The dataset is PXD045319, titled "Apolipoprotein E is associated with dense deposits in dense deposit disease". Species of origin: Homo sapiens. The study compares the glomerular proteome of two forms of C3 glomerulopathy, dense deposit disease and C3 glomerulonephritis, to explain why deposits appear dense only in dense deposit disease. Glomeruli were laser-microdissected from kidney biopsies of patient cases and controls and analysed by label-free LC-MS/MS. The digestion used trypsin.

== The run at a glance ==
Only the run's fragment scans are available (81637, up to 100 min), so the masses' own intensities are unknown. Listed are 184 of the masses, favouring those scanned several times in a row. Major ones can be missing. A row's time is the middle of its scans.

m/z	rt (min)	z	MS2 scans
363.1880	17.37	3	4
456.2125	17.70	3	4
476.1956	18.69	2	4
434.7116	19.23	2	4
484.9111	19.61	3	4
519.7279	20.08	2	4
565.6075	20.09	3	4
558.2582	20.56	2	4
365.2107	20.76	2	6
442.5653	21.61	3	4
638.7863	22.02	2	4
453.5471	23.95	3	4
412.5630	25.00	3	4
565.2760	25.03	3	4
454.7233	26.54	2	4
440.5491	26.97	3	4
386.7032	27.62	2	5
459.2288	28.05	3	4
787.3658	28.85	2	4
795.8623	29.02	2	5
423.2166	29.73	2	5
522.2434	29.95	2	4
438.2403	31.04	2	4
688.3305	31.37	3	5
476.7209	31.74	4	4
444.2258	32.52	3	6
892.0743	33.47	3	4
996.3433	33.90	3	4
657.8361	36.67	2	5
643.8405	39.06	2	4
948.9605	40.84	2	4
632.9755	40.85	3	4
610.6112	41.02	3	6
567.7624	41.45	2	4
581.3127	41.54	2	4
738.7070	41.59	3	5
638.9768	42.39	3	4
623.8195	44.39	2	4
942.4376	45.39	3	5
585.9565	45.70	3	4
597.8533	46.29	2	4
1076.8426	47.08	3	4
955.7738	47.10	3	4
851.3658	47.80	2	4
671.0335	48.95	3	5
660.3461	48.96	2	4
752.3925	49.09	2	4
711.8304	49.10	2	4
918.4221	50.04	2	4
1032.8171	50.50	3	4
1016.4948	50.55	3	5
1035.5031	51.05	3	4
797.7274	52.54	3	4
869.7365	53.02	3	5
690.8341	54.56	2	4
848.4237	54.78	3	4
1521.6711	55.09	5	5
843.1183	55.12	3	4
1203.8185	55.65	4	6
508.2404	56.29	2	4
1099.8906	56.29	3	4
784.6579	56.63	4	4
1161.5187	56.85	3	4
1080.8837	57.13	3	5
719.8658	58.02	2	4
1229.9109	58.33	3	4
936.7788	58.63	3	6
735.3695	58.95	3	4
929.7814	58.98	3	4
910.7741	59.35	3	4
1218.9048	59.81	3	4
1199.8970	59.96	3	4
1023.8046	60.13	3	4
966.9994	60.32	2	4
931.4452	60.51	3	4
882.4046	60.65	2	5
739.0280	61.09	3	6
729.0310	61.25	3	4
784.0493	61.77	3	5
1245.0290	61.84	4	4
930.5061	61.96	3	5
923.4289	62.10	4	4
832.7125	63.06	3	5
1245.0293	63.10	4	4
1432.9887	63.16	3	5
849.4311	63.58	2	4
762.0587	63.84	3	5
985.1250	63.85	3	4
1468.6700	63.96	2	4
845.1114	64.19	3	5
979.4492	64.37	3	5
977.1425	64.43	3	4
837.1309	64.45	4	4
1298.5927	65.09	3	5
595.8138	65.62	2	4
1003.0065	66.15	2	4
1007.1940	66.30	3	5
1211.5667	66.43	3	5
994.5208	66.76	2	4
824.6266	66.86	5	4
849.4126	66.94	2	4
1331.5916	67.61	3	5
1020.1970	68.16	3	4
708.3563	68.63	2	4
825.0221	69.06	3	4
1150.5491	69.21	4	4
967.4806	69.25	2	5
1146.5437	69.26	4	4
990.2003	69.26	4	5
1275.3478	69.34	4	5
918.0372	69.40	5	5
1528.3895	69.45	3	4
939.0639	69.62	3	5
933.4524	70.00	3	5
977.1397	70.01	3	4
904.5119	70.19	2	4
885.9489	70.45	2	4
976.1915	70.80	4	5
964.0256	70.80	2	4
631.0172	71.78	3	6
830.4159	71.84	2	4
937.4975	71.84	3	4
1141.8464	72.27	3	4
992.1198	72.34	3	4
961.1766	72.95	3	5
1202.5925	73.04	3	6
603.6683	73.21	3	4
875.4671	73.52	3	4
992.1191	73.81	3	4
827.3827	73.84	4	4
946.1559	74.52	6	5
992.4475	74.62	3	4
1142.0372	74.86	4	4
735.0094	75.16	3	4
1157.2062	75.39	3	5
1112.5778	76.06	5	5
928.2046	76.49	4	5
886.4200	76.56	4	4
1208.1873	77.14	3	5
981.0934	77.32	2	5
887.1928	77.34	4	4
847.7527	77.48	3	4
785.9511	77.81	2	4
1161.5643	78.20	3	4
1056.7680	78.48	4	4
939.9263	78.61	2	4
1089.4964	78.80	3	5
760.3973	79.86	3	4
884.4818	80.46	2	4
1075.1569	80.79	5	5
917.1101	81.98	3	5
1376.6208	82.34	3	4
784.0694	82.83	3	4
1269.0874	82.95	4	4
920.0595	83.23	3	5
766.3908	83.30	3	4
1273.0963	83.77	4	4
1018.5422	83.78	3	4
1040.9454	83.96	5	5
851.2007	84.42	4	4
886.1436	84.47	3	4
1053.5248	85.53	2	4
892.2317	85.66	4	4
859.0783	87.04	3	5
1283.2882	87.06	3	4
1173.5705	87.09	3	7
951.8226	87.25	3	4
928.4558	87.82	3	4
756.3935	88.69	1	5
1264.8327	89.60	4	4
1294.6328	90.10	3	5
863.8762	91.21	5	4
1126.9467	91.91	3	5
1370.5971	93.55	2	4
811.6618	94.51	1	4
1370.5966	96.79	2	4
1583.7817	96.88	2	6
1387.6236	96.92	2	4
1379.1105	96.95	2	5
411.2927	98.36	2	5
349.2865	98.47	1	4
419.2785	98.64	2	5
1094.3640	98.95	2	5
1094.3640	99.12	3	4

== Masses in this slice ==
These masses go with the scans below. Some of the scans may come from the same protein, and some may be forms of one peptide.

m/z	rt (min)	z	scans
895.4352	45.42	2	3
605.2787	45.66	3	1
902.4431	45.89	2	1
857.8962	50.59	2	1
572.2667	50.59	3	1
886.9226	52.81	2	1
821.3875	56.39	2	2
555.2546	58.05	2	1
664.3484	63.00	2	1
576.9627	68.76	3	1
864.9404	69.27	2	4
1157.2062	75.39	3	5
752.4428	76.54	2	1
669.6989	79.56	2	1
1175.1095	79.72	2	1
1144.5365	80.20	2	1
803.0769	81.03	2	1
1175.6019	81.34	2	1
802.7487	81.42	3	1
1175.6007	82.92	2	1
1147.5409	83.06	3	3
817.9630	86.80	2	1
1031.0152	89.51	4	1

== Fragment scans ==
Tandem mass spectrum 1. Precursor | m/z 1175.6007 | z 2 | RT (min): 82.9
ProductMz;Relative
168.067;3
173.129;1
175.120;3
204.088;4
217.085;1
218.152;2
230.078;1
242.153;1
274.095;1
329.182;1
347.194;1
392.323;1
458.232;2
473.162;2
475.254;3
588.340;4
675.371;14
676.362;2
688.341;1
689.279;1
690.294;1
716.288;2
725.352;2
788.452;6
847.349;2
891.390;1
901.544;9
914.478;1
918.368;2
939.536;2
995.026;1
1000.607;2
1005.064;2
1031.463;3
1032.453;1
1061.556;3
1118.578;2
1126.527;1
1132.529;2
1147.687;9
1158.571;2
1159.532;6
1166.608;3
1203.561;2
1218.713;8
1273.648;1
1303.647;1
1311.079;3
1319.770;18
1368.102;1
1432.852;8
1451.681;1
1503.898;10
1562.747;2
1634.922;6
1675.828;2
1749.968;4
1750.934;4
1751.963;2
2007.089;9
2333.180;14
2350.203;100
ID: NN[Deamidated]NEKDMALTAFVLISLQEAK [about even, 45%] / N[Deamidated]NNEKDMALTAFVLISLQEAK [about even, 40%] / NNN[Deamidated]EKDMALTAFVLISLQEAK [less likely, 10%]
These differ only in where the modification sits.
From: Complement C3 (C3, P01024)
Annotation, assuming the first:
- y2, 218.152
- y3, 347.194
- y4, 475.254
- y5, 588.340
- y6, 675.371
- y7, 788.452
- y8, 901.544
- y9, 1000.607
- y10, 1147.687
- y11, 1218.713
- y12, 1319.770
- y13, 1432.852
- y14, 1503.898
- y15, 1634.922
- y16, 1749.968
- y17²⁺, 939.536
- y18, 2007.089
- y20²⁺, 1118.578
- b2, 230.078
- b4, 473.162
- b6, 716.288
- b8, 918.368
- b9, 1031.463
- b11, 1203.561
- b13²⁺, 725.352
- b14, 1562.747
- b15, 1675.828
- y3-H2O, 329.182
- y4-NH3, 458.232
- y18-H2O²⁺, 995.026
- precursor-H2O²⁺, 1166.608
- precursor, 2350.203
- internal LQ, 242.153

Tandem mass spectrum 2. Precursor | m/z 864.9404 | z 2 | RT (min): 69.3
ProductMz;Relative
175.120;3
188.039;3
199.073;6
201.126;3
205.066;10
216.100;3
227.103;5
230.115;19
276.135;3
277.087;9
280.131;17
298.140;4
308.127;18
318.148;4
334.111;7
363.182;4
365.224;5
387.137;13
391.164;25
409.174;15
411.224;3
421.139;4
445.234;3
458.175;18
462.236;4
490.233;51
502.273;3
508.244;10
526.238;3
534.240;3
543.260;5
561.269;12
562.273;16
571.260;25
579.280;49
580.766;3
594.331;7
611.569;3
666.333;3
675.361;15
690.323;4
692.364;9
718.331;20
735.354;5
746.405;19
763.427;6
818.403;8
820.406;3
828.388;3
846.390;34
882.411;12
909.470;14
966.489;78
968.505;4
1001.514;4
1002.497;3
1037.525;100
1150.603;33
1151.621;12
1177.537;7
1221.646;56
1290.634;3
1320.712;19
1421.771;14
ID: [Carbamidomethyl]-SYTVAIAGYALAQMGR [more likely than not, 70%]
From: Complement C3 (C3, P01024), if the peptide is right
Annotation:
- y1, 175.120
- y3, 363.182
- y5, 562.273
- y6, 675.361
- y7, 746.405
- y8, 909.470
- y9, 966.489
- y10, 1037.525
- y11, 1150.603
- y12, 1221.646
- y13, 1320.712
- y14, 1421.771
- b2, 308.127
- b3, 409.174
- b4, 508.244
- b5, 579.280
- b6, 692.364
- b3-H2O, 391.164
- b4-H2O, 490.233
- b5-H2O, 561.269
- a2, 280.131
- internal TV, 201.126

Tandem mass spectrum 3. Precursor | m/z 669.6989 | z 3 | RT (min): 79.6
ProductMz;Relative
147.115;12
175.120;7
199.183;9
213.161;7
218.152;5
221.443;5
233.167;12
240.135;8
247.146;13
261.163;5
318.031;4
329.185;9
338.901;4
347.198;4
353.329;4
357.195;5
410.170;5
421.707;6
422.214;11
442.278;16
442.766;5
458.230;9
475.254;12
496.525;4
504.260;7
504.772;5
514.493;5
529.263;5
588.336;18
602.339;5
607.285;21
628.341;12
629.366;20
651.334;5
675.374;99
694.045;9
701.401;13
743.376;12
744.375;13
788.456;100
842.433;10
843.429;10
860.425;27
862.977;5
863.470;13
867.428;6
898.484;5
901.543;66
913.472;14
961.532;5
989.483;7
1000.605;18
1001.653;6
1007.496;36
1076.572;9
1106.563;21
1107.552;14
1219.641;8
ID: EKDMALTAFVLISLQEAK [almost certain, 99%]
From: Complement C3 (C3, P01024)
Annotation:
- y1, 147.115
- y2, 218.152
- y3, 347.198
- y4, 475.254
- y5, 588.336
- y6, 675.374
- y7, 788.456
- y8, 901.543
- y9, 1000.605
- b8, 860.425
- b9, 1007.496
- b10, 1106.563
- b11, 1219.641
- y3-H2O, 329.185
- y4-NH3, 458.230
- y8-NH3²⁺, 442.766
- b2-H2O, 240.135
- b8-H2O²⁺, 421.707
- b9-H2O, 989.483
- internal VL, 213.161
- internal FV, 247.146

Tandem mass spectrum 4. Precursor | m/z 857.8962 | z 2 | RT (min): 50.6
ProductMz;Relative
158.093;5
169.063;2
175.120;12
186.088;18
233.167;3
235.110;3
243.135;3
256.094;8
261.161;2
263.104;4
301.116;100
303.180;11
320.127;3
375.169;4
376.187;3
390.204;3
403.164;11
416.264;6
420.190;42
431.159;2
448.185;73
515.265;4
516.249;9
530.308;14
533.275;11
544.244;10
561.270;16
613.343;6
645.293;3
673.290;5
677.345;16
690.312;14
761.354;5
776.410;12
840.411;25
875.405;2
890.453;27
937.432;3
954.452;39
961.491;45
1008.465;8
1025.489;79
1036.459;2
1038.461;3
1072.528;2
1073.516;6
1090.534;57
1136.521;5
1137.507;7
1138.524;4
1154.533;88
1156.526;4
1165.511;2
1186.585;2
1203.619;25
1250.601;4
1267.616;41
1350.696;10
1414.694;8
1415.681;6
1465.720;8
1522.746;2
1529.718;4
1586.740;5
ID: [Carbamidomethyl]-AGDFLEANYM[Oxidation]NLQR [more likely than not, 80%]
From: Complement C3 (C3, P01024), if the peptide is right
Annotation:
- y1, 175.120
- y2, 303.180
- y3, 416.264
- y4, 530.308
- y5, 677.345
- y6, 840.411
- y7, 954.452
- y8, 1025.489
- y9, 1154.533
- y10, 1267.616
- y11, 1414.694
- y12, 1529.718
- y13, 1586.740
- b2, 186.088
- b3, 301.116
- b4, 448.185
- b5, 561.270
- b6, 690.312
- b7, 761.354
- b9, 1038.461
- y5-CH4SO, 613.343
- y6-CH4SO, 776.410
- y7-CH4SO, 890.453
- y7-NH3, 937.432
- y8-CH4SO, 961.491
- y8-NH3, 1008.465
- y9-CH4SO, 1090.534
- y9-H2O, 1136.521
- y9-NH3, 1137.507
- y10-CH4SO, 1203.619
- y10-NH3, 1250.601
- y11-CH4SO, 1350.696
- y12-CH4SO, 1465.720
- y13-CH4SO, 1522.746
- a2, 158.093
- a4, 420.190
- a5, 533.275
- internal FL-CO, 233.167
- internal DF-CO, 235.110
- internal LE, 243.135
- internal FL, 261.161
- internal DF, 263.104
- internal GDF, 320.127
- internal DFL, 376.187
- internal FLE, 390.204

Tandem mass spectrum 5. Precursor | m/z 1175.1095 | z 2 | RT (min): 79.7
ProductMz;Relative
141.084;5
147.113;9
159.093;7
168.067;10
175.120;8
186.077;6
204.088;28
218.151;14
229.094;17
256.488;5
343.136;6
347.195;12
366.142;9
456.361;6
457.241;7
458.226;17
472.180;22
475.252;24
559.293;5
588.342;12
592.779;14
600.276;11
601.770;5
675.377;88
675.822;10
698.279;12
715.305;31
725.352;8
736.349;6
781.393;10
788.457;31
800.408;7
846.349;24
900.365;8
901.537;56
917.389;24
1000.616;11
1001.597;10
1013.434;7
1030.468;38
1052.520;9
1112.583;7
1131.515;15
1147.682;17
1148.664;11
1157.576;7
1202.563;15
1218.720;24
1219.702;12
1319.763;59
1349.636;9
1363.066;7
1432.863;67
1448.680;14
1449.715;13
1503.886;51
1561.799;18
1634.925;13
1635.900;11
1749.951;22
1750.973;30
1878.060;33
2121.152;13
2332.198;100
Compared with scan 3, this peptide measures about 342.13 Da heavier. Shared peaks include scan 3's y2, y3, y4, y5, y6, y7, y8 and y9. Moved by the same mass: scan 3's b8 to 1202.563 (b11 here), b9 to 1349.636 (b12 here), b10 to 1448.680 (b13 here), b11 to 1561.799 (b14 here).
ID: NNNEKDMALTAFVLISLQEAK [almost certain, 99%]
From: Complement C3 (C3, P01024)
Annotation:
- y1, 147.113
- y2, 218.151
- y3, 347.195
- y4, 475.252
- y5, 588.342
- y6, 675.377
- y7, 788.457
- y8, 901.537
- y9, 1000.616
- y10, 1147.682
- y11, 1218.720
- y12, 1319.763
- y13, 1432.863
- y14, 1503.886
- y15, 1634.925
- y16, 1749.951
- y17, 1878.060
- y19, 2121.152
- b2, 229.094
- b3, 343.136
- b4, 472.180
- b5, 600.276
- b6, 715.305
- b7, 846.349
- b8, 917.389
- b9, 1030.468
- b10, 1131.515
- b11, 1202.563
- b11²⁺, 601.770
- b12, 1349.636
- b13, 1448.680
- b14, 1561.799
- b14²⁺, 781.393
- y4-H2O, 457.241
- y4-NH3, 458.226
- b6-NH3, 698.279
- b8-NH3, 900.365
- b9-NH3, 1013.434
- b11-H2O²⁺, 592.779

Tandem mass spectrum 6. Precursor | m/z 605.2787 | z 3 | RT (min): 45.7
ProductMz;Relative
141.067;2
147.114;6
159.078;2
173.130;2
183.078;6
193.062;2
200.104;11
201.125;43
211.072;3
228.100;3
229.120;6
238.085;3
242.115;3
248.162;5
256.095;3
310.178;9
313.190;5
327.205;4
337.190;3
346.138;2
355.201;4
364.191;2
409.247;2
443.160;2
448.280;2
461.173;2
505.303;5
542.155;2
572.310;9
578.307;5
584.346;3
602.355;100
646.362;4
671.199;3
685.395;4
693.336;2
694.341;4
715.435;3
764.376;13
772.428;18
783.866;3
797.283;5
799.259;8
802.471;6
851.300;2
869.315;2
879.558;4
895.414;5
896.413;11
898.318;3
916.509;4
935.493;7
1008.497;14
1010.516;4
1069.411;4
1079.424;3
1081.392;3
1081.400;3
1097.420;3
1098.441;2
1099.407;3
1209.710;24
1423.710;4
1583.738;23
ID: DIC[Carbamidomethyl]EEQVNSLPGSITK + an aluminium ion in place of three protons (+23.958 Da) (site open) [highly likely, 90%]
From: Complement C3 (C3, P01024)
Annotation:
- y1, 147.114
- y2, 248.162
- y4, 448.280
- y5, 505.303
- y6, 602.355
- y7, 715.435
- y8, 802.471
- y9, 916.509
- b2, 229.120
- b4, 542.155
- b5, 671.199
- b6, 799.259
- b7, 898.318
- b9, 1099.407
- y6-H2O, 584.346
- b9-H2O, 1081.392
- a2, 201.125
- internal PGS, 242.115
- internal SLPG, 355.201

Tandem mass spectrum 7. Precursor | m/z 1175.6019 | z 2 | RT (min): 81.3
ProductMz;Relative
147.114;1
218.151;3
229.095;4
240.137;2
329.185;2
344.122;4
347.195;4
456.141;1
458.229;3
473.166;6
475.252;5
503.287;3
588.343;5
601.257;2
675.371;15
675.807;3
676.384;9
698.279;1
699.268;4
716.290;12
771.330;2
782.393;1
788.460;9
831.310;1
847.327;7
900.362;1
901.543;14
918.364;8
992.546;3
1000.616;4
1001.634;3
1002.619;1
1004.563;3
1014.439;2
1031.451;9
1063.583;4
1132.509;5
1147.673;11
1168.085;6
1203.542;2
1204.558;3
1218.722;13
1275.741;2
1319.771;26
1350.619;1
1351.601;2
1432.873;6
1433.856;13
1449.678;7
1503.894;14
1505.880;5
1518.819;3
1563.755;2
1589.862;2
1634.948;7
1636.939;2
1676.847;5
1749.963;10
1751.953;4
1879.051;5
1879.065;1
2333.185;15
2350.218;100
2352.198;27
Relative to scan 5, the neutral mass is about 0.98 Da heavier. Recurring here: scan 5's y9, y10, y11, y12, y13, y14, y15 and y16. Shifted by that mass: scan 5's b3 to 344.122, b4 to 473.166, b5 to 601.257, b6 to 716.290, b7 to 847.327.
ID: NNN[Deamidated]EKDMALTAFVLISLQEAK [highly likely, 85%] / NN[Deamidated]NEKDMALTAFVLISLQEAK [less likely, 5%] / N[Deamidated]NNEKDMALTAFVLISLQEAK [less likely, 5%]
These differ only in where the modification sits.
From: Complement C3 (C3, P01024)
Annotation, assuming the first:
- y1, 147.114
- y2, 218.151
- y3, 347.195
- y4, 475.252
- y5, 588.343
- y6, 675.371
- y7, 788.460
- y8, 901.543
- y9, 1000.616
- y10, 1147.673
- y11, 1218.722
- y12, 1319.771
- y13, 1432.873
- y14, 1503.894
- y15, 1634.948
- y16, 1749.963
- b2, 229.095
- b3, 344.122
- b4, 473.166
- b5, 601.257
- b6, 716.290
- b7, 847.327
- b8, 918.364
- b9, 1031.451
- b10, 1132.509
- b11, 1203.542
- b12, 1350.619
- b12²⁺, 675.807
- b13, 1449.678
- y3-H2O, 329.185
- y4-NH3, 458.229
- b4-NH3, 456.141
- b6-H2O, 698.279
- b6-NH3, 699.268
- b8-H2O, 900.362
- b9-NH3, 1014.439
- precursor, 2350.218

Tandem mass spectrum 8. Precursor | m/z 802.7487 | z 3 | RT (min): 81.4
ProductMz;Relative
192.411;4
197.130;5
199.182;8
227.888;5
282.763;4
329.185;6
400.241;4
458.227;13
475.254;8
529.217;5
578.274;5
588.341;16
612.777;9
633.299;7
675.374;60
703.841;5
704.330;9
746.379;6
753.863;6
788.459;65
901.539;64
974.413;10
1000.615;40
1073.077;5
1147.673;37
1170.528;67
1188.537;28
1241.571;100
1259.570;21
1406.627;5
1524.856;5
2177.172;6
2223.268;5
ID: [Carbamidomethyl]-NNNEKDMALTAFVLISLQEAK [less likely, 25%] / NNNEK[Carbamidomethyl]DMALTAFVLISLQEAK [less likely, 5%]
These differ only in where the modification sits.
From: Complement C3 (C3, P01024), if the peptide is right
Annotation, assuming the first:
- y4, 475.254
- y5, 588.341
- y6, 675.374
- y7, 788.459
- y8, 901.539
- y9, 1000.615
- y10, 1147.673
- b8, 974.413
- b10, 1188.537
- b11, 1259.570
- b12, 1406.627
- y3-H2O, 329.185
- y4-NH3, 458.227
- b10-H2O, 1170.528
- b11-H2O, 1241.571

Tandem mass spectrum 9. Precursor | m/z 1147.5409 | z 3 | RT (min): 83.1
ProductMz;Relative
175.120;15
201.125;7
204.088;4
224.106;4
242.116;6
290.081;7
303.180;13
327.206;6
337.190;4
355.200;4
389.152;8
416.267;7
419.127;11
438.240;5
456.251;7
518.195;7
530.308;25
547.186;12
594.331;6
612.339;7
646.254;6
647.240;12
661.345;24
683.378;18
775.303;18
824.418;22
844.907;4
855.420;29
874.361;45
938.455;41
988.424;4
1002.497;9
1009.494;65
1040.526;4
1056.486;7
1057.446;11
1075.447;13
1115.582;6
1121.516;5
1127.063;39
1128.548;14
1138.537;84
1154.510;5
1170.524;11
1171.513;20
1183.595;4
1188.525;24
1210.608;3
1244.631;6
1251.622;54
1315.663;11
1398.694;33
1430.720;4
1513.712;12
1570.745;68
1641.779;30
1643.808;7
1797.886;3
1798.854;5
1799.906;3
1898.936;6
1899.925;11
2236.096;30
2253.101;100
ID: DIC[Carbamidomethyl]EEQVNSLPGSITK[Formyl]AGDFLEANYMNLQR [highly likely, 90%]
From: Complement C3 (C3, P01024)
Annotation:
- y1, 175.120
- y2, 303.180
- y3, 416.267
- y4, 530.308
- y5, 661.345
- y6, 824.418
- y7, 938.455
- y8, 1009.494
- y9, 1138.537
- y10, 1251.622
- y11, 1398.694
- y12, 1513.712
- y13, 1570.745
- y14, 1641.779
- y15, 1797.886
- y16, 1898.936
- y20, 2253.101
- y20²⁺, 1127.063
- y21²⁺, 1183.595
- b3, 389.152
- b4, 518.195
- b5, 647.240
- b6, 775.303
- b7, 874.361
- b8, 988.424
- b9, 1075.447
- b10, 1188.525
- y9-NH3, 1121.516
- y20-NH3, 2236.096
- b9-H2O, 1057.446
- b10-H2O, 1170.524
- b10-NH3, 1171.513
- a2, 201.125
- internal PGS-H2O, 224.106
- internal PGS, 242.116
- internal C[Carbamidomethyl]E, 290.081
- internal SLPG, 355.200
- internal C[Carbamidomethyl]EE, 419.127
- internal PGSIT, 456.251
- internal C[Carbamidomethyl]EEQ, 547.186
- internal PGSITK[Formyl], 612.339
- y16 M+1, 1899.925

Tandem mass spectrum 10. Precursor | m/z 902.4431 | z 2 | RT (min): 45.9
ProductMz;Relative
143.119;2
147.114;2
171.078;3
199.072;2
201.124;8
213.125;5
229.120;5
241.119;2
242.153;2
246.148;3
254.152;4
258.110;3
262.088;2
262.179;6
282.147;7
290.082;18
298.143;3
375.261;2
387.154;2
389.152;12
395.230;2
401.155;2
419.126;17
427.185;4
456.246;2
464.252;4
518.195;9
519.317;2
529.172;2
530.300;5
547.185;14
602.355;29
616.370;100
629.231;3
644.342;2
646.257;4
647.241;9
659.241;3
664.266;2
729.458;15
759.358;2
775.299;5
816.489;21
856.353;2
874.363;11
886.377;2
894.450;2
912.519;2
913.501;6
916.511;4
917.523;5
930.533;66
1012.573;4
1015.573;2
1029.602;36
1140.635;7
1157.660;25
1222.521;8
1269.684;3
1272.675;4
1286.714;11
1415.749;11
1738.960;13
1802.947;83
ID: no peptide assigned

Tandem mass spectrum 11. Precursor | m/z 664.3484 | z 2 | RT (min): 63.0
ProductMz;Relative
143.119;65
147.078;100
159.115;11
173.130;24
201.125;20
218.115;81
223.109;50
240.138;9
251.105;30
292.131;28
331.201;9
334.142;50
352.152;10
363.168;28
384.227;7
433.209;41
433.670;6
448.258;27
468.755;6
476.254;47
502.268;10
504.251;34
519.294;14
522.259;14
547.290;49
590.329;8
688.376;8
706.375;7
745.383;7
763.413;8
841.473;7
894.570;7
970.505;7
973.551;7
ID: SYTVAIAGYALAQ [almost certain, 99%]
From: Complement C3 (C3, P01024)
Annotation:
- y1, 147.078
- y2, 218.115
- y3, 331.201
- b2, 251.105
- b3, 352.152
- b5, 522.259
- b7, 706.375
- b8, 763.413
- y4-H2O, 384.227
- b3-H2O, 334.142
- b4-H2O, 433.209
- b5-H2O, 504.251
- b7-H2O, 688.376
- a2, 223.109
- internal TV-CO, 173.130
- internal TV, 201.125
- internal AGY, 292.131
- internal AGYA, 363.168

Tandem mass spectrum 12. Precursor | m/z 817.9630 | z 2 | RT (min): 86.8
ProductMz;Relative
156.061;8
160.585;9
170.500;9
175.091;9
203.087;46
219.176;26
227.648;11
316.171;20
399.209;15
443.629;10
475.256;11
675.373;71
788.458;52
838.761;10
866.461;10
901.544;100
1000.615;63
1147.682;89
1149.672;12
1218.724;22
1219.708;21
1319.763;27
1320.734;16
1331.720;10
Against scan 3, this peptide measures about 372.16 Da lighter. Recurring here: scan 3's y4, y6, y7, y8 and y9.
ID: MALTAFVLISLQEAK [almost certain, 99%]
From: Complement C3 (C3, P01024)
Annotation:
- y4, 475.256
- y6, 675.373
- y7, 788.458
- y8, 901.544
- y9, 1000.615
- y10, 1147.682
- y11, 1218.724
- y12, 1319.763
- b2, 203.087
- b3, 316.171
- b4-H2O, 399.209
- a2, 175.091

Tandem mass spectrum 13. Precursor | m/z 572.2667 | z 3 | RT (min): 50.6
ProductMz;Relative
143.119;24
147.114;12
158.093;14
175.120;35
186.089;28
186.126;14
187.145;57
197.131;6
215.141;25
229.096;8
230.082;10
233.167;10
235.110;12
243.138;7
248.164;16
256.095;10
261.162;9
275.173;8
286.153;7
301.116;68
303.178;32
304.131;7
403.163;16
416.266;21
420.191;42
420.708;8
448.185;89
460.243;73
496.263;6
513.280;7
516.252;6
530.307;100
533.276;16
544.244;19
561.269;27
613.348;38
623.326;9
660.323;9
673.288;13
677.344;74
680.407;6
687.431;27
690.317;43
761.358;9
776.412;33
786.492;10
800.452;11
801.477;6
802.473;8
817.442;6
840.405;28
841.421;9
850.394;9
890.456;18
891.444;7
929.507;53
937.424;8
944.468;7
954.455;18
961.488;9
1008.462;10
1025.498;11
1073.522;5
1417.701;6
Compared with scan 9, the neutral mass is about 1725.82 Da lighter. Shared peaks include scan 9's y1, y2, y3 and y4.
ID: [Carbamidomethyl]-AGDFLEANYM[Oxidation]NLQR [more likely than not, 70%]
From: Complement C3 (C3, P01024), if the peptide is right
Annotation:
- y1, 175.120
- y2, 303.178
- y3, 416.266
- y4, 530.307
- y5, 677.344
- y6, 840.405
- y6²⁺, 420.708
- y7, 954.455
- y8, 1025.498
- b2, 186.089
- b3, 301.116
- b4, 448.185
- b5, 561.269
- b6, 690.317
- b7, 761.358
- y2-NH3, 286.153
- y4-NH3, 513.280
- y5-CH4SO, 613.348
- y5-NH3, 660.323
- y6-CH4SO, 776.412
- y7-CH4SO, 890.456
- y7-NH3, 937.424
- y8-CH4SO, 961.488
- y8-NH3, 1008.462
- a2, 158.093
- a4, 420.191
- a5, 533.276
- internal LE-CO, 215.141
- internal FL-CO, 233.167
- internal LE, 243.138
- internal FL, 261.162

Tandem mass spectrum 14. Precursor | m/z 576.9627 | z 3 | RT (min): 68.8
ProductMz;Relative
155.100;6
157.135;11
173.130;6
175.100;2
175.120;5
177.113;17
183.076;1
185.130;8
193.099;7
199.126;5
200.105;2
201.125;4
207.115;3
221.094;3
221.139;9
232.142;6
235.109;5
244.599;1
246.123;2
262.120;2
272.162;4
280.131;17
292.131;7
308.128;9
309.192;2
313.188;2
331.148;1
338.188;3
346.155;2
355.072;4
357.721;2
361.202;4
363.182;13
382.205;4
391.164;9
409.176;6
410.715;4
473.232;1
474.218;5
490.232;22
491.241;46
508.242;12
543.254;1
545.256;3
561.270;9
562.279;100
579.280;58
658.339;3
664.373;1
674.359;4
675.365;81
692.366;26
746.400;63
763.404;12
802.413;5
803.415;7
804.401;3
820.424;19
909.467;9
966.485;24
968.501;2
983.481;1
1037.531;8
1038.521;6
ID: [Carbamidomethyl]-SYTVAIAGYALAQMGR [more likely than not, 70%]
From: Complement C3 (C3, P01024), if the peptide is right
Annotation:
- y1, 175.120
- y2, 232.142
- y3, 363.182
- y4, 491.241
- y4²⁺, 246.123
- y5, 562.279
- y6, 675.365
- y6²⁺, 338.188
- y7, 746.400
- y8, 909.467
- y9, 966.485
- y10, 1037.531
- b2, 308.128
- b3, 409.176
- b4, 508.242
- b5, 579.280
- b6, 692.366
- b7, 763.404
- b8, 820.424
- b9, 983.481
- y3-NH3, 346.155
- y4-H2O, 473.232
- y4-NH3, 474.218
- y5-NH3, 545.256
- y6-NH3, 658.339
- b3-H2O, 391.164
- b4-H2O, 490.232
- b5-H2O, 561.270
- b6-H2O, 674.359
- b8-H2O, 802.413
- a2, 280.131
- a6, 664.373
- internal AI-CO, 157.135
- internal TV-CO, 173.130
- internal AI, 185.130
- internal GY-CO, 193.099
- internal AQ, 200.105
- internal TV, 201.125
- internal YA-CO, 207.115
- internal GY, 221.094
- internal YA, 235.109
- internal TVA, 272.162
- internal AGY, 292.131
- internal LAQ, 313.188
- internal AQM, 331.148

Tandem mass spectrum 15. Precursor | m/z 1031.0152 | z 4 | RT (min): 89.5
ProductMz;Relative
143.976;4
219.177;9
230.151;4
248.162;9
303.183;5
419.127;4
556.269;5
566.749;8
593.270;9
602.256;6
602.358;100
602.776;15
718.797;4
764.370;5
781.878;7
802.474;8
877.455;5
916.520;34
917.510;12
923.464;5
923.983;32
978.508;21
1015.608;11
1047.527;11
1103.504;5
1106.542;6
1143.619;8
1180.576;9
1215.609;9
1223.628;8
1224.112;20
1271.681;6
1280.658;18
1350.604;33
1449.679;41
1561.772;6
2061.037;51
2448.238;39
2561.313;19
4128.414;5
ID: NN[Deamidated]NEKDMALTAFVLISLQEAKDIC[Carbamidomethyl]EEQVNSLPGSITK [less likely, 35%] / NNN[Deamidated]EKDMALTAFVLISLQEAKDIC[Carbamidomethyl]EEQVNSLPGSITK [less likely, 25%] / N[Deamidated]NNEKDMALTAFVLISLQEAKDIC[Carbamidomethyl]EEQVNSLPGSITK [less likely, 20%]
These differ only in where the modification sits.
From: Complement C3 (C3, P01024)
Annotation, assuming the first:
- y2, 248.162
- y6, 602.358
- y8, 802.474
- y9, 916.520
- y11, 1143.619
- y14, 1561.772
- y22²⁺, 1223.628
- b10²⁺, 566.749
- b12, 1350.604
- b13, 1449.679
- b14²⁺, 781.878
- b22²⁺, 1224.112
- b23²⁺, 1280.658
- y2-H2O, 230.151
- b11-H2O²⁺, 593.270
- b22-NH3²⁺, 1215.609
- precursor²⁺, 2061.037
- internal C[Carbamidomethyl]EE, 419.127

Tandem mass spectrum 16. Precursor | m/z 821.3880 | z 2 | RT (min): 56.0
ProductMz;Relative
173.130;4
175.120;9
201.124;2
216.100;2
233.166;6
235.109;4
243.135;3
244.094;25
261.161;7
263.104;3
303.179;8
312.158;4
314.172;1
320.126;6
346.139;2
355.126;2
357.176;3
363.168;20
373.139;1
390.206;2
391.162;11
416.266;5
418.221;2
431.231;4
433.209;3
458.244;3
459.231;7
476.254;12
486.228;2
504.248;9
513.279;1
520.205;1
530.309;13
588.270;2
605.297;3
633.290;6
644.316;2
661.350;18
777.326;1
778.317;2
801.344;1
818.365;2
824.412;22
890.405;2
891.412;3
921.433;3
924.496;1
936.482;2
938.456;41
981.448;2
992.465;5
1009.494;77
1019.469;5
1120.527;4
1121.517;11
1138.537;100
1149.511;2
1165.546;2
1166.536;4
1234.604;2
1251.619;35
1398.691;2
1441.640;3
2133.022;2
Relative to scan 9, this peptide measures about 1798.84 Da lighter. Recurring here: scan 9's y4, y5, y6, y7, y8, y9, y10 and y11.
ID: AGDFLEANYMNLQR [almost certain, 99%]
From: Complement C3 (C3, P01024)
Annotation:
- y1, 175.120
- y2, 303.179
- y3, 416.266
- y4, 530.309
- y5, 661.350
- y6, 824.412
- y7, 938.456
- y8, 1009.494
- y9, 1138.537
- y10, 1251.619
- y11, 1398.691
- b3, 244.094
- b4, 391.162
- b5, 504.248
- b6, 633.290
- b8, 818.365
- y4-NH3, 513.279
- y5-NH3, 644.316
- y7-NH3, 921.433
- y8-NH3, 992.465
- y9-H2O, 1120.527
- y9-NH3, 1121.517
- y10-NH3, 1234.604
- b8-NH3, 801.344
- a3, 216.100
- a4, 363.168
- a5, 476.254
- a6, 605.297
- internal FL-CO, 233.166
- internal DF-CO, 235.109
- internal LE, 243.135
- internal FL, 261.161
- internal DF, 263.104
- internal LEA, 314.172
- internal GDF, 320.126
- internal FLE, 390.206
- internal GDFL, 433.209

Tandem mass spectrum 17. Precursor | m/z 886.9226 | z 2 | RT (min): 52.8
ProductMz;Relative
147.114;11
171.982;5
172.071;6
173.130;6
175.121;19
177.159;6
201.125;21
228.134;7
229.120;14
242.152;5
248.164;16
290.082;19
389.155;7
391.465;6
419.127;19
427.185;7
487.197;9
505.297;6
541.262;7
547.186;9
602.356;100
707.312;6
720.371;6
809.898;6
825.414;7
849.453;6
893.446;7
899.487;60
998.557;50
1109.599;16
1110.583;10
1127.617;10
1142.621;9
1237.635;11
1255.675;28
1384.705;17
Relative to scan 6, the neutral mass is about 40.98 Da lighter. Shared peaks include that scan's b2, y1, y2, y5 and y6.
ID: DIC[Carbamidomethyl]EEQVN[Ammonia-loss]SLPGSITK [more likely than not, 70%]
From: Complement C3 (C3, P01024), if the peptide is right
Annotation:
- y1, 147.114
- y2, 248.164
- y5, 505.297
- y6, 602.356
- y9, 899.487
- y10, 998.557
- y12, 1255.675
- y13, 1384.705
- b2, 229.120
- b3, 389.155
- y11-NH3, 1109.599
- y12-H2O, 1237.635
- a2, 201.125
- internal QV, 228.134
- internal C[Carbamidomethyl]E, 290.082
- internal C[Carbamidomethyl]EE, 419.127
- internal C[Carbamidomethyl]EEQ, 547.186

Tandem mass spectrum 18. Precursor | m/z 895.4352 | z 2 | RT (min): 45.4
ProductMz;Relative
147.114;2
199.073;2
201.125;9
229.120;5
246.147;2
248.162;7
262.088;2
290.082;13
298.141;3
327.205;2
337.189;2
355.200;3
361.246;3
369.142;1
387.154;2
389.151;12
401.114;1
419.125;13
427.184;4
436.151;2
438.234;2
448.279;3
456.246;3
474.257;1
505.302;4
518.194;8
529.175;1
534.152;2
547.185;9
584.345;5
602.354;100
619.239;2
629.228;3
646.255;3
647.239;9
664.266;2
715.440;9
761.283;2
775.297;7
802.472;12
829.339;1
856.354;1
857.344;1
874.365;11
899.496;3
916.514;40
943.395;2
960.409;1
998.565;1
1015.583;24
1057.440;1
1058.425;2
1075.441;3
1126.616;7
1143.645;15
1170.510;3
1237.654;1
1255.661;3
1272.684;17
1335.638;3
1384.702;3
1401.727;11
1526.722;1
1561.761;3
Relative to scan 6, this peptide measures about 23.96 Da lighter. The peaks in common include scan 6's y1, y2, y4, y5, y6, y7, y8 and y9. Shifted by that mass: that scan's b4 to 518.194, b5 to 647.239, b6 to 775.297, b7 to 874.365, b9 to 1075.441.
ID: DIC[Carbamidomethyl]EEQVNSLPGSITK [almost certain, 99%]
From: Complement C3 (C3, P01024)
Annotation:
- y1, 147.114
- y2, 248.162
- y3, 361.246
- y4, 448.279
- y5, 505.302
- y6, 602.354
- y7, 715.440
- y8, 802.472
- y9, 916.514
- y10, 1015.583
- y11, 1143.645
- y12, 1272.684
- y13, 1401.727
- y14, 1561.761
- b2, 229.120
- b3, 389.151
- b4, 518.194
- b5, 647.239
- b6, 775.297
- b7, 874.365
- b9, 1075.441
- y6-H2O, 584.345
- y9-NH3, 899.496
- y10-NH3, 998.565
- y11-NH3, 1126.616
- y12-NH3, 1255.661
- y13-NH3, 1384.702
- b5-H2O, 629.228
- b7-H2O, 856.354
- b7-NH3, 857.344
- b9-H2O, 1057.440
- b9-NH3, 1058.425
- b10-H2O, 1170.510
- a2, 201.125
- a5, 619.239
- internal C[Carbamidomethyl]E-CO, 262.088
- internal C[Carbamidomethyl]E, 290.082
- internal SLPG, 355.200
- internal EEQ-H2O, 369.142
- internal EEQ, 387.154
- internal C[Carbamidomethyl]EE-H2O, 401.114
- internal C[Carbamidomethyl]EE, 419.125
- internal PGSIT, 456.246
- internal C[Carbamidomethyl]EEQ, 547.185

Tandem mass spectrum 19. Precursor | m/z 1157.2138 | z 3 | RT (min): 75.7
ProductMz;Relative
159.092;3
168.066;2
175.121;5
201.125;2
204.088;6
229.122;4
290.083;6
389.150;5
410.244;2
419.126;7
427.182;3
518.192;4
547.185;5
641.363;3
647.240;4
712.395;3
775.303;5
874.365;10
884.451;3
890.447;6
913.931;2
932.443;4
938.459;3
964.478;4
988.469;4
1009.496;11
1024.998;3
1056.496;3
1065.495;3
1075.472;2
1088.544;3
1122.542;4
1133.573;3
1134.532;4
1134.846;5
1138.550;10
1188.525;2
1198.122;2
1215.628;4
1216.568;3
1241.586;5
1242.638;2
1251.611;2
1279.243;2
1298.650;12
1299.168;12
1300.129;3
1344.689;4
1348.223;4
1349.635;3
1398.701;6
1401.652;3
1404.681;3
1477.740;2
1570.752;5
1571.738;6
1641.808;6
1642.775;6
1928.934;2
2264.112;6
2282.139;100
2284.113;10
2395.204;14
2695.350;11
Relative to scan 9, this peptide measures about 29.02 Da heavier. Recurring here: scan 9's y1, y7, y8, y9, y10, y11, y13 and y14. Shifted by that mass, divided by the ion's charge: that scan's y20 to 2282.139, y21²⁺ to 1198.122.
ID: DIC[Carbamidomethyl]EEQVNSLPGSITK[Carbamidomethyl]AGDFLEANYMNLQR [more likely than not, 70%]
From: Complement C3 (C3, P01024), if the peptide is right
Annotation:
- y1, 175.121
- y7, 938.459
- y8, 1009.496
- y9, 1138.550
- y10, 1251.611
- y11, 1398.701
- y13, 1570.752
- y14, 1641.808
- y15²⁺, 913.931
- y16²⁺, 964.478
- y20, 2282.139
- y21, 2395.204
- y21²⁺, 1198.122
- y23²⁺, 1298.650
- y24, 2695.350
- b2, 229.122
- b3, 389.150
- b4, 518.192
- b5, 647.240
- b6, 775.303
- b7, 874.365
- b10, 1188.525
- y20-H2O, 2264.112
- a2, 201.125
- internal C[Carbamidomethyl]E, 290.083
- internal C[Carbamidomethyl]EE, 419.126
- internal C[Carbamidomethyl]EEQ, 547.185
- internal PGSITK[Carbamidomethyl], 641.363

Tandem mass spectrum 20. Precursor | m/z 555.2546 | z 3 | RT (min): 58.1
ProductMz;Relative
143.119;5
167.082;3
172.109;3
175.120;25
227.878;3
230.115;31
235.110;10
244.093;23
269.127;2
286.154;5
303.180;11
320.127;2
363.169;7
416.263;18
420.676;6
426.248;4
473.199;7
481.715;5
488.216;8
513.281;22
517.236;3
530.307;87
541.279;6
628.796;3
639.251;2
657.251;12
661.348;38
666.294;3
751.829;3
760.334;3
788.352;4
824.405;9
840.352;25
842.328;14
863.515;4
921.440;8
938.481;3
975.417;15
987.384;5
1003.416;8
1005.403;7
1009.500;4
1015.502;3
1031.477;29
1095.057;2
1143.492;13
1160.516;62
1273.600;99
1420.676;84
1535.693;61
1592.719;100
Against scan 16, the neutral mass is about 21.98 Da heavier. Shared peaks include scan 16's b3, y1, y2, y3, y4, y5, y6 and y8. Shifted by that mass: scan 16's b8 to 840.352, y9 to 1160.516, y10 to 1273.600, y11 to 1420.676.
ID: AGDFLEANYMNLQR plus a sodium ion in place of a proton (+21.982 Da), site not determined [highly likely, 90%]
From: Complement C3 (C3, P01024)
Annotation:
- y1, 175.120
- y2, 303.180
- y3, 416.263
- y4, 530.307
- y5, 661.348
- y6, 824.405
- y8, 1009.500
- y9, 1160.516
- y10, 1273.600
- y11, 1420.676
- y12, 1535.693
- y13, 1592.719
- b3, 244.093
- b8, 840.352
- b9, 1003.416
- y2-NH3, 286.154
- y4-NH3, 513.281
- y7-NH3, 921.440
- y9-NH3, 1143.492
- y10-NH3²⁺, 628.796
- y13-NH3²⁺, 788.352
- a9, 975.417
- internal GDF, 320.127

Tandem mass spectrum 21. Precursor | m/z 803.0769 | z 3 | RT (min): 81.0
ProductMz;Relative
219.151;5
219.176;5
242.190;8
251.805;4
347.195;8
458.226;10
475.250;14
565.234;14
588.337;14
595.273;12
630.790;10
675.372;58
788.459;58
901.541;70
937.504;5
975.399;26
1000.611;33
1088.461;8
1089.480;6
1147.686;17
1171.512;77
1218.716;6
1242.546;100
Compared with scan 5, this peptide measures about 58.00 Da heavier. Recurring here: scan 5's y4, y5, y6, y7, y8, y9, y10 and y11. Shifted by that mass: that scan's b8 to 975.399, b9 to 1088.461.
ID: NNNEK[Acetyl]DM[Oxidation]ALTAFVLISLQEAK [about even, 60%] / [Acetyl]-NNNEKDM[Oxidation]ALTAFVLISLQEAK [less likely, 25%]
These differ only in where the modification sits.
From: Complement C3 (C3, P01024)
Annotation, assuming the first:
- y3, 347.195
- y4, 475.250
- y5, 588.337
- y6, 675.372
- y7, 788.459
- y8, 901.541
- y9, 1000.611
- y10, 1147.686
- y11, 1218.716
- b8, 975.399
- b9, 1088.461
- b10²⁺, 595.273
- b11²⁺, 630.790
- y4-NH3, 458.226
- b10-H2O, 1171.512
- b11-H2O, 1242.546

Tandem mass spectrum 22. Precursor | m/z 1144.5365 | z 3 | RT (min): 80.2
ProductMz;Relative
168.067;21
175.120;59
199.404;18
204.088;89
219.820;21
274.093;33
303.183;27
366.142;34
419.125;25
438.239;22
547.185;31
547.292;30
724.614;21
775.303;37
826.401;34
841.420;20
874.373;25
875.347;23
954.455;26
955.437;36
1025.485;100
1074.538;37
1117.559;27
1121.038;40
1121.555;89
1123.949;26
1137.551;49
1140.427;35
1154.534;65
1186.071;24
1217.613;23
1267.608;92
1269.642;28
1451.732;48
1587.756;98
ID: DIC[Carbamidomethyl]EEQVN[Deamidated]SLPGSITKAGDFLEANYM[Oxidation]NLQR picked at isotope +2 [highly likely, 85%]
From: Complement C3 (C3, P01024)
Annotation:
- y1, 175.120
- y2, 303.183
- y7, 954.455
- y8, 1025.485
- y9, 1154.534
- y10, 1267.608
- y20²⁺, 1121.038
- b6, 775.303
- b7, 874.373
- y23-H2O²⁺, 1269.642
- internal C[Carbamidomethyl]EE, 419.125
- internal C[Carbamidomethyl]EEQ, 547.185

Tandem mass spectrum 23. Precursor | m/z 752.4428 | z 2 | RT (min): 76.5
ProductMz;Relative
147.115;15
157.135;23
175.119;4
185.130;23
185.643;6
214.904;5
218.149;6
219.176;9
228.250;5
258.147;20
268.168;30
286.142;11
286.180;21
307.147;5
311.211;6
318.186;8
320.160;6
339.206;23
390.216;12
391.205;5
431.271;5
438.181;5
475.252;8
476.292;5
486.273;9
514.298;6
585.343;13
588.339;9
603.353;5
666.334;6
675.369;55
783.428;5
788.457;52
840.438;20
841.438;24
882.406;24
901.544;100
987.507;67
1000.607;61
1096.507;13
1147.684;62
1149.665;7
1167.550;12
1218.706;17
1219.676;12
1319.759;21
Relative to scan 12, this peptide measures about 131.04 Da lighter. Recurring here: scan 12's y4, y6, y7, y8, y9, y10, y11 and y12. Shifted by that mass: scan 12's b3 to 185.130 (b2 here).
ID: ALTAFVLISLQEAK [almost certain, 99%]
From: Complement C3 (C3, P01024)
Annotation:
- y1, 147.115
- y2, 218.149
- y4, 475.252
- y5, 588.339
- y6, 675.369
- y7, 788.457
- y8, 901.544
- y9, 1000.607
- y10, 1147.684
- y11, 1218.706
- y12, 1319.759
- b2, 185.130
- b3, 286.180
- b6, 603.353
- b3-H2O, 268.168
- b4-H2O, 339.206
- b5-H2O, 486.273
- b6-H2O, 585.343
- a2, 157.135
- internal AFV, 318.186
- internal TAF, 320.160

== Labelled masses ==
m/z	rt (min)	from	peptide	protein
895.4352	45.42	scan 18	DIC[Carbamidomethyl]EEQVNSLPGSITK	C3
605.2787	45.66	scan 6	DIC[Carbamidomethyl]EEQVNSLPGSITK + an aluminium ion in place of three protons (+23.958 Da) (site open)	C3
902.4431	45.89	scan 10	unknown	-
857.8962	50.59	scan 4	[Carbamidomethyl]-AGDFLEANYM[Oxidation]NLQR (uncertain)	C3, if the peptide is right
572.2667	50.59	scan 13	[Carbamidomethyl]-AGDFLEANYM[Oxidation]NLQR (uncertain)	C3, if the peptide is right
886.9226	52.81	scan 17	DIC[Carbamidomethyl]EEQVN[Ammonia-loss]SLPGSITK (uncertain)	C3, if the peptide is right
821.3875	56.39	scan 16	AGDFLEANYMNLQR	C3
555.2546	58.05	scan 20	AGDFLEANYMNLQR plus a sodium ion in place of a proton (+21.982 Da), site not determined	C3
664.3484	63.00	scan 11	SYTVAIAGYALAQ	C3
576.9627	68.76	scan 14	[Carbamidomethyl]-SYTVAIAGYALAQMGR (uncertain)	C3, if the peptide is right
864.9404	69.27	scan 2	[Carbamidomethyl]-SYTVAIAGYALAQMGR (uncertain)	C3, if the peptide is right
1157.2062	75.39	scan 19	DIC[Carbamidomethyl]EEQVNSLPGSITK[Carbamidomethyl]AGDFLEANYMNLQR (uncertain)	C3, if the peptide is right
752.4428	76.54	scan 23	ALTAFVLISLQEAK	C3
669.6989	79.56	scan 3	EKDMALTAFVLISLQEAK	C3
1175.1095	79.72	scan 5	NNNEKDMALTAFVLISLQEAK	C3
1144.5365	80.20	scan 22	DIC[Carbamidomethyl]EEQVN[Deamidated]SLPGSITKAGDFLEANYM[Oxidation]NLQR picked at isotope +2	C3
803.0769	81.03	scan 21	NNNEK[Acetyl]DM[Oxidation]ALTAFVLISLQEAK (site uncertain)	C3
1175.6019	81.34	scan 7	NNN[Deamidated]EKDMALTAFVLISLQEAK (site uncertain)	C3
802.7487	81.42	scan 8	[Carbamidomethyl]-NNNEKDMALTAFVLISLQEAK (only a guess)	C3, if the peptide is right
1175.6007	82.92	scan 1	NN[Deamidated]NEKDMALTAFVLISLQEAK (site uncertain)	C3
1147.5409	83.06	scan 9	DIC[Carbamidomethyl]EEQVNSLPGSITK[Formyl]AGDFLEANYMNLQR	C3
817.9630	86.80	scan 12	MALTAFVLISLQEAK	C3
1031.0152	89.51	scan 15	NN[Deamidated]NEKDMALTAFVLISLQEAKDIC[Carbamidomethyl]EEQVNSLPGSITK (site uncertain)	C3

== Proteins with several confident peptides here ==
- Scans 1, 3, 5, 6, 7, 9, 11, 12, 15, 16, 18, 20, 21, 22 and 23: 9 peptides of Complement C3 (C3, P01024). These scans cover residues 1135-1198 of its 1663 residues. Scans 2, 4, 8, 13, 14, 17 and 19 may belong here too.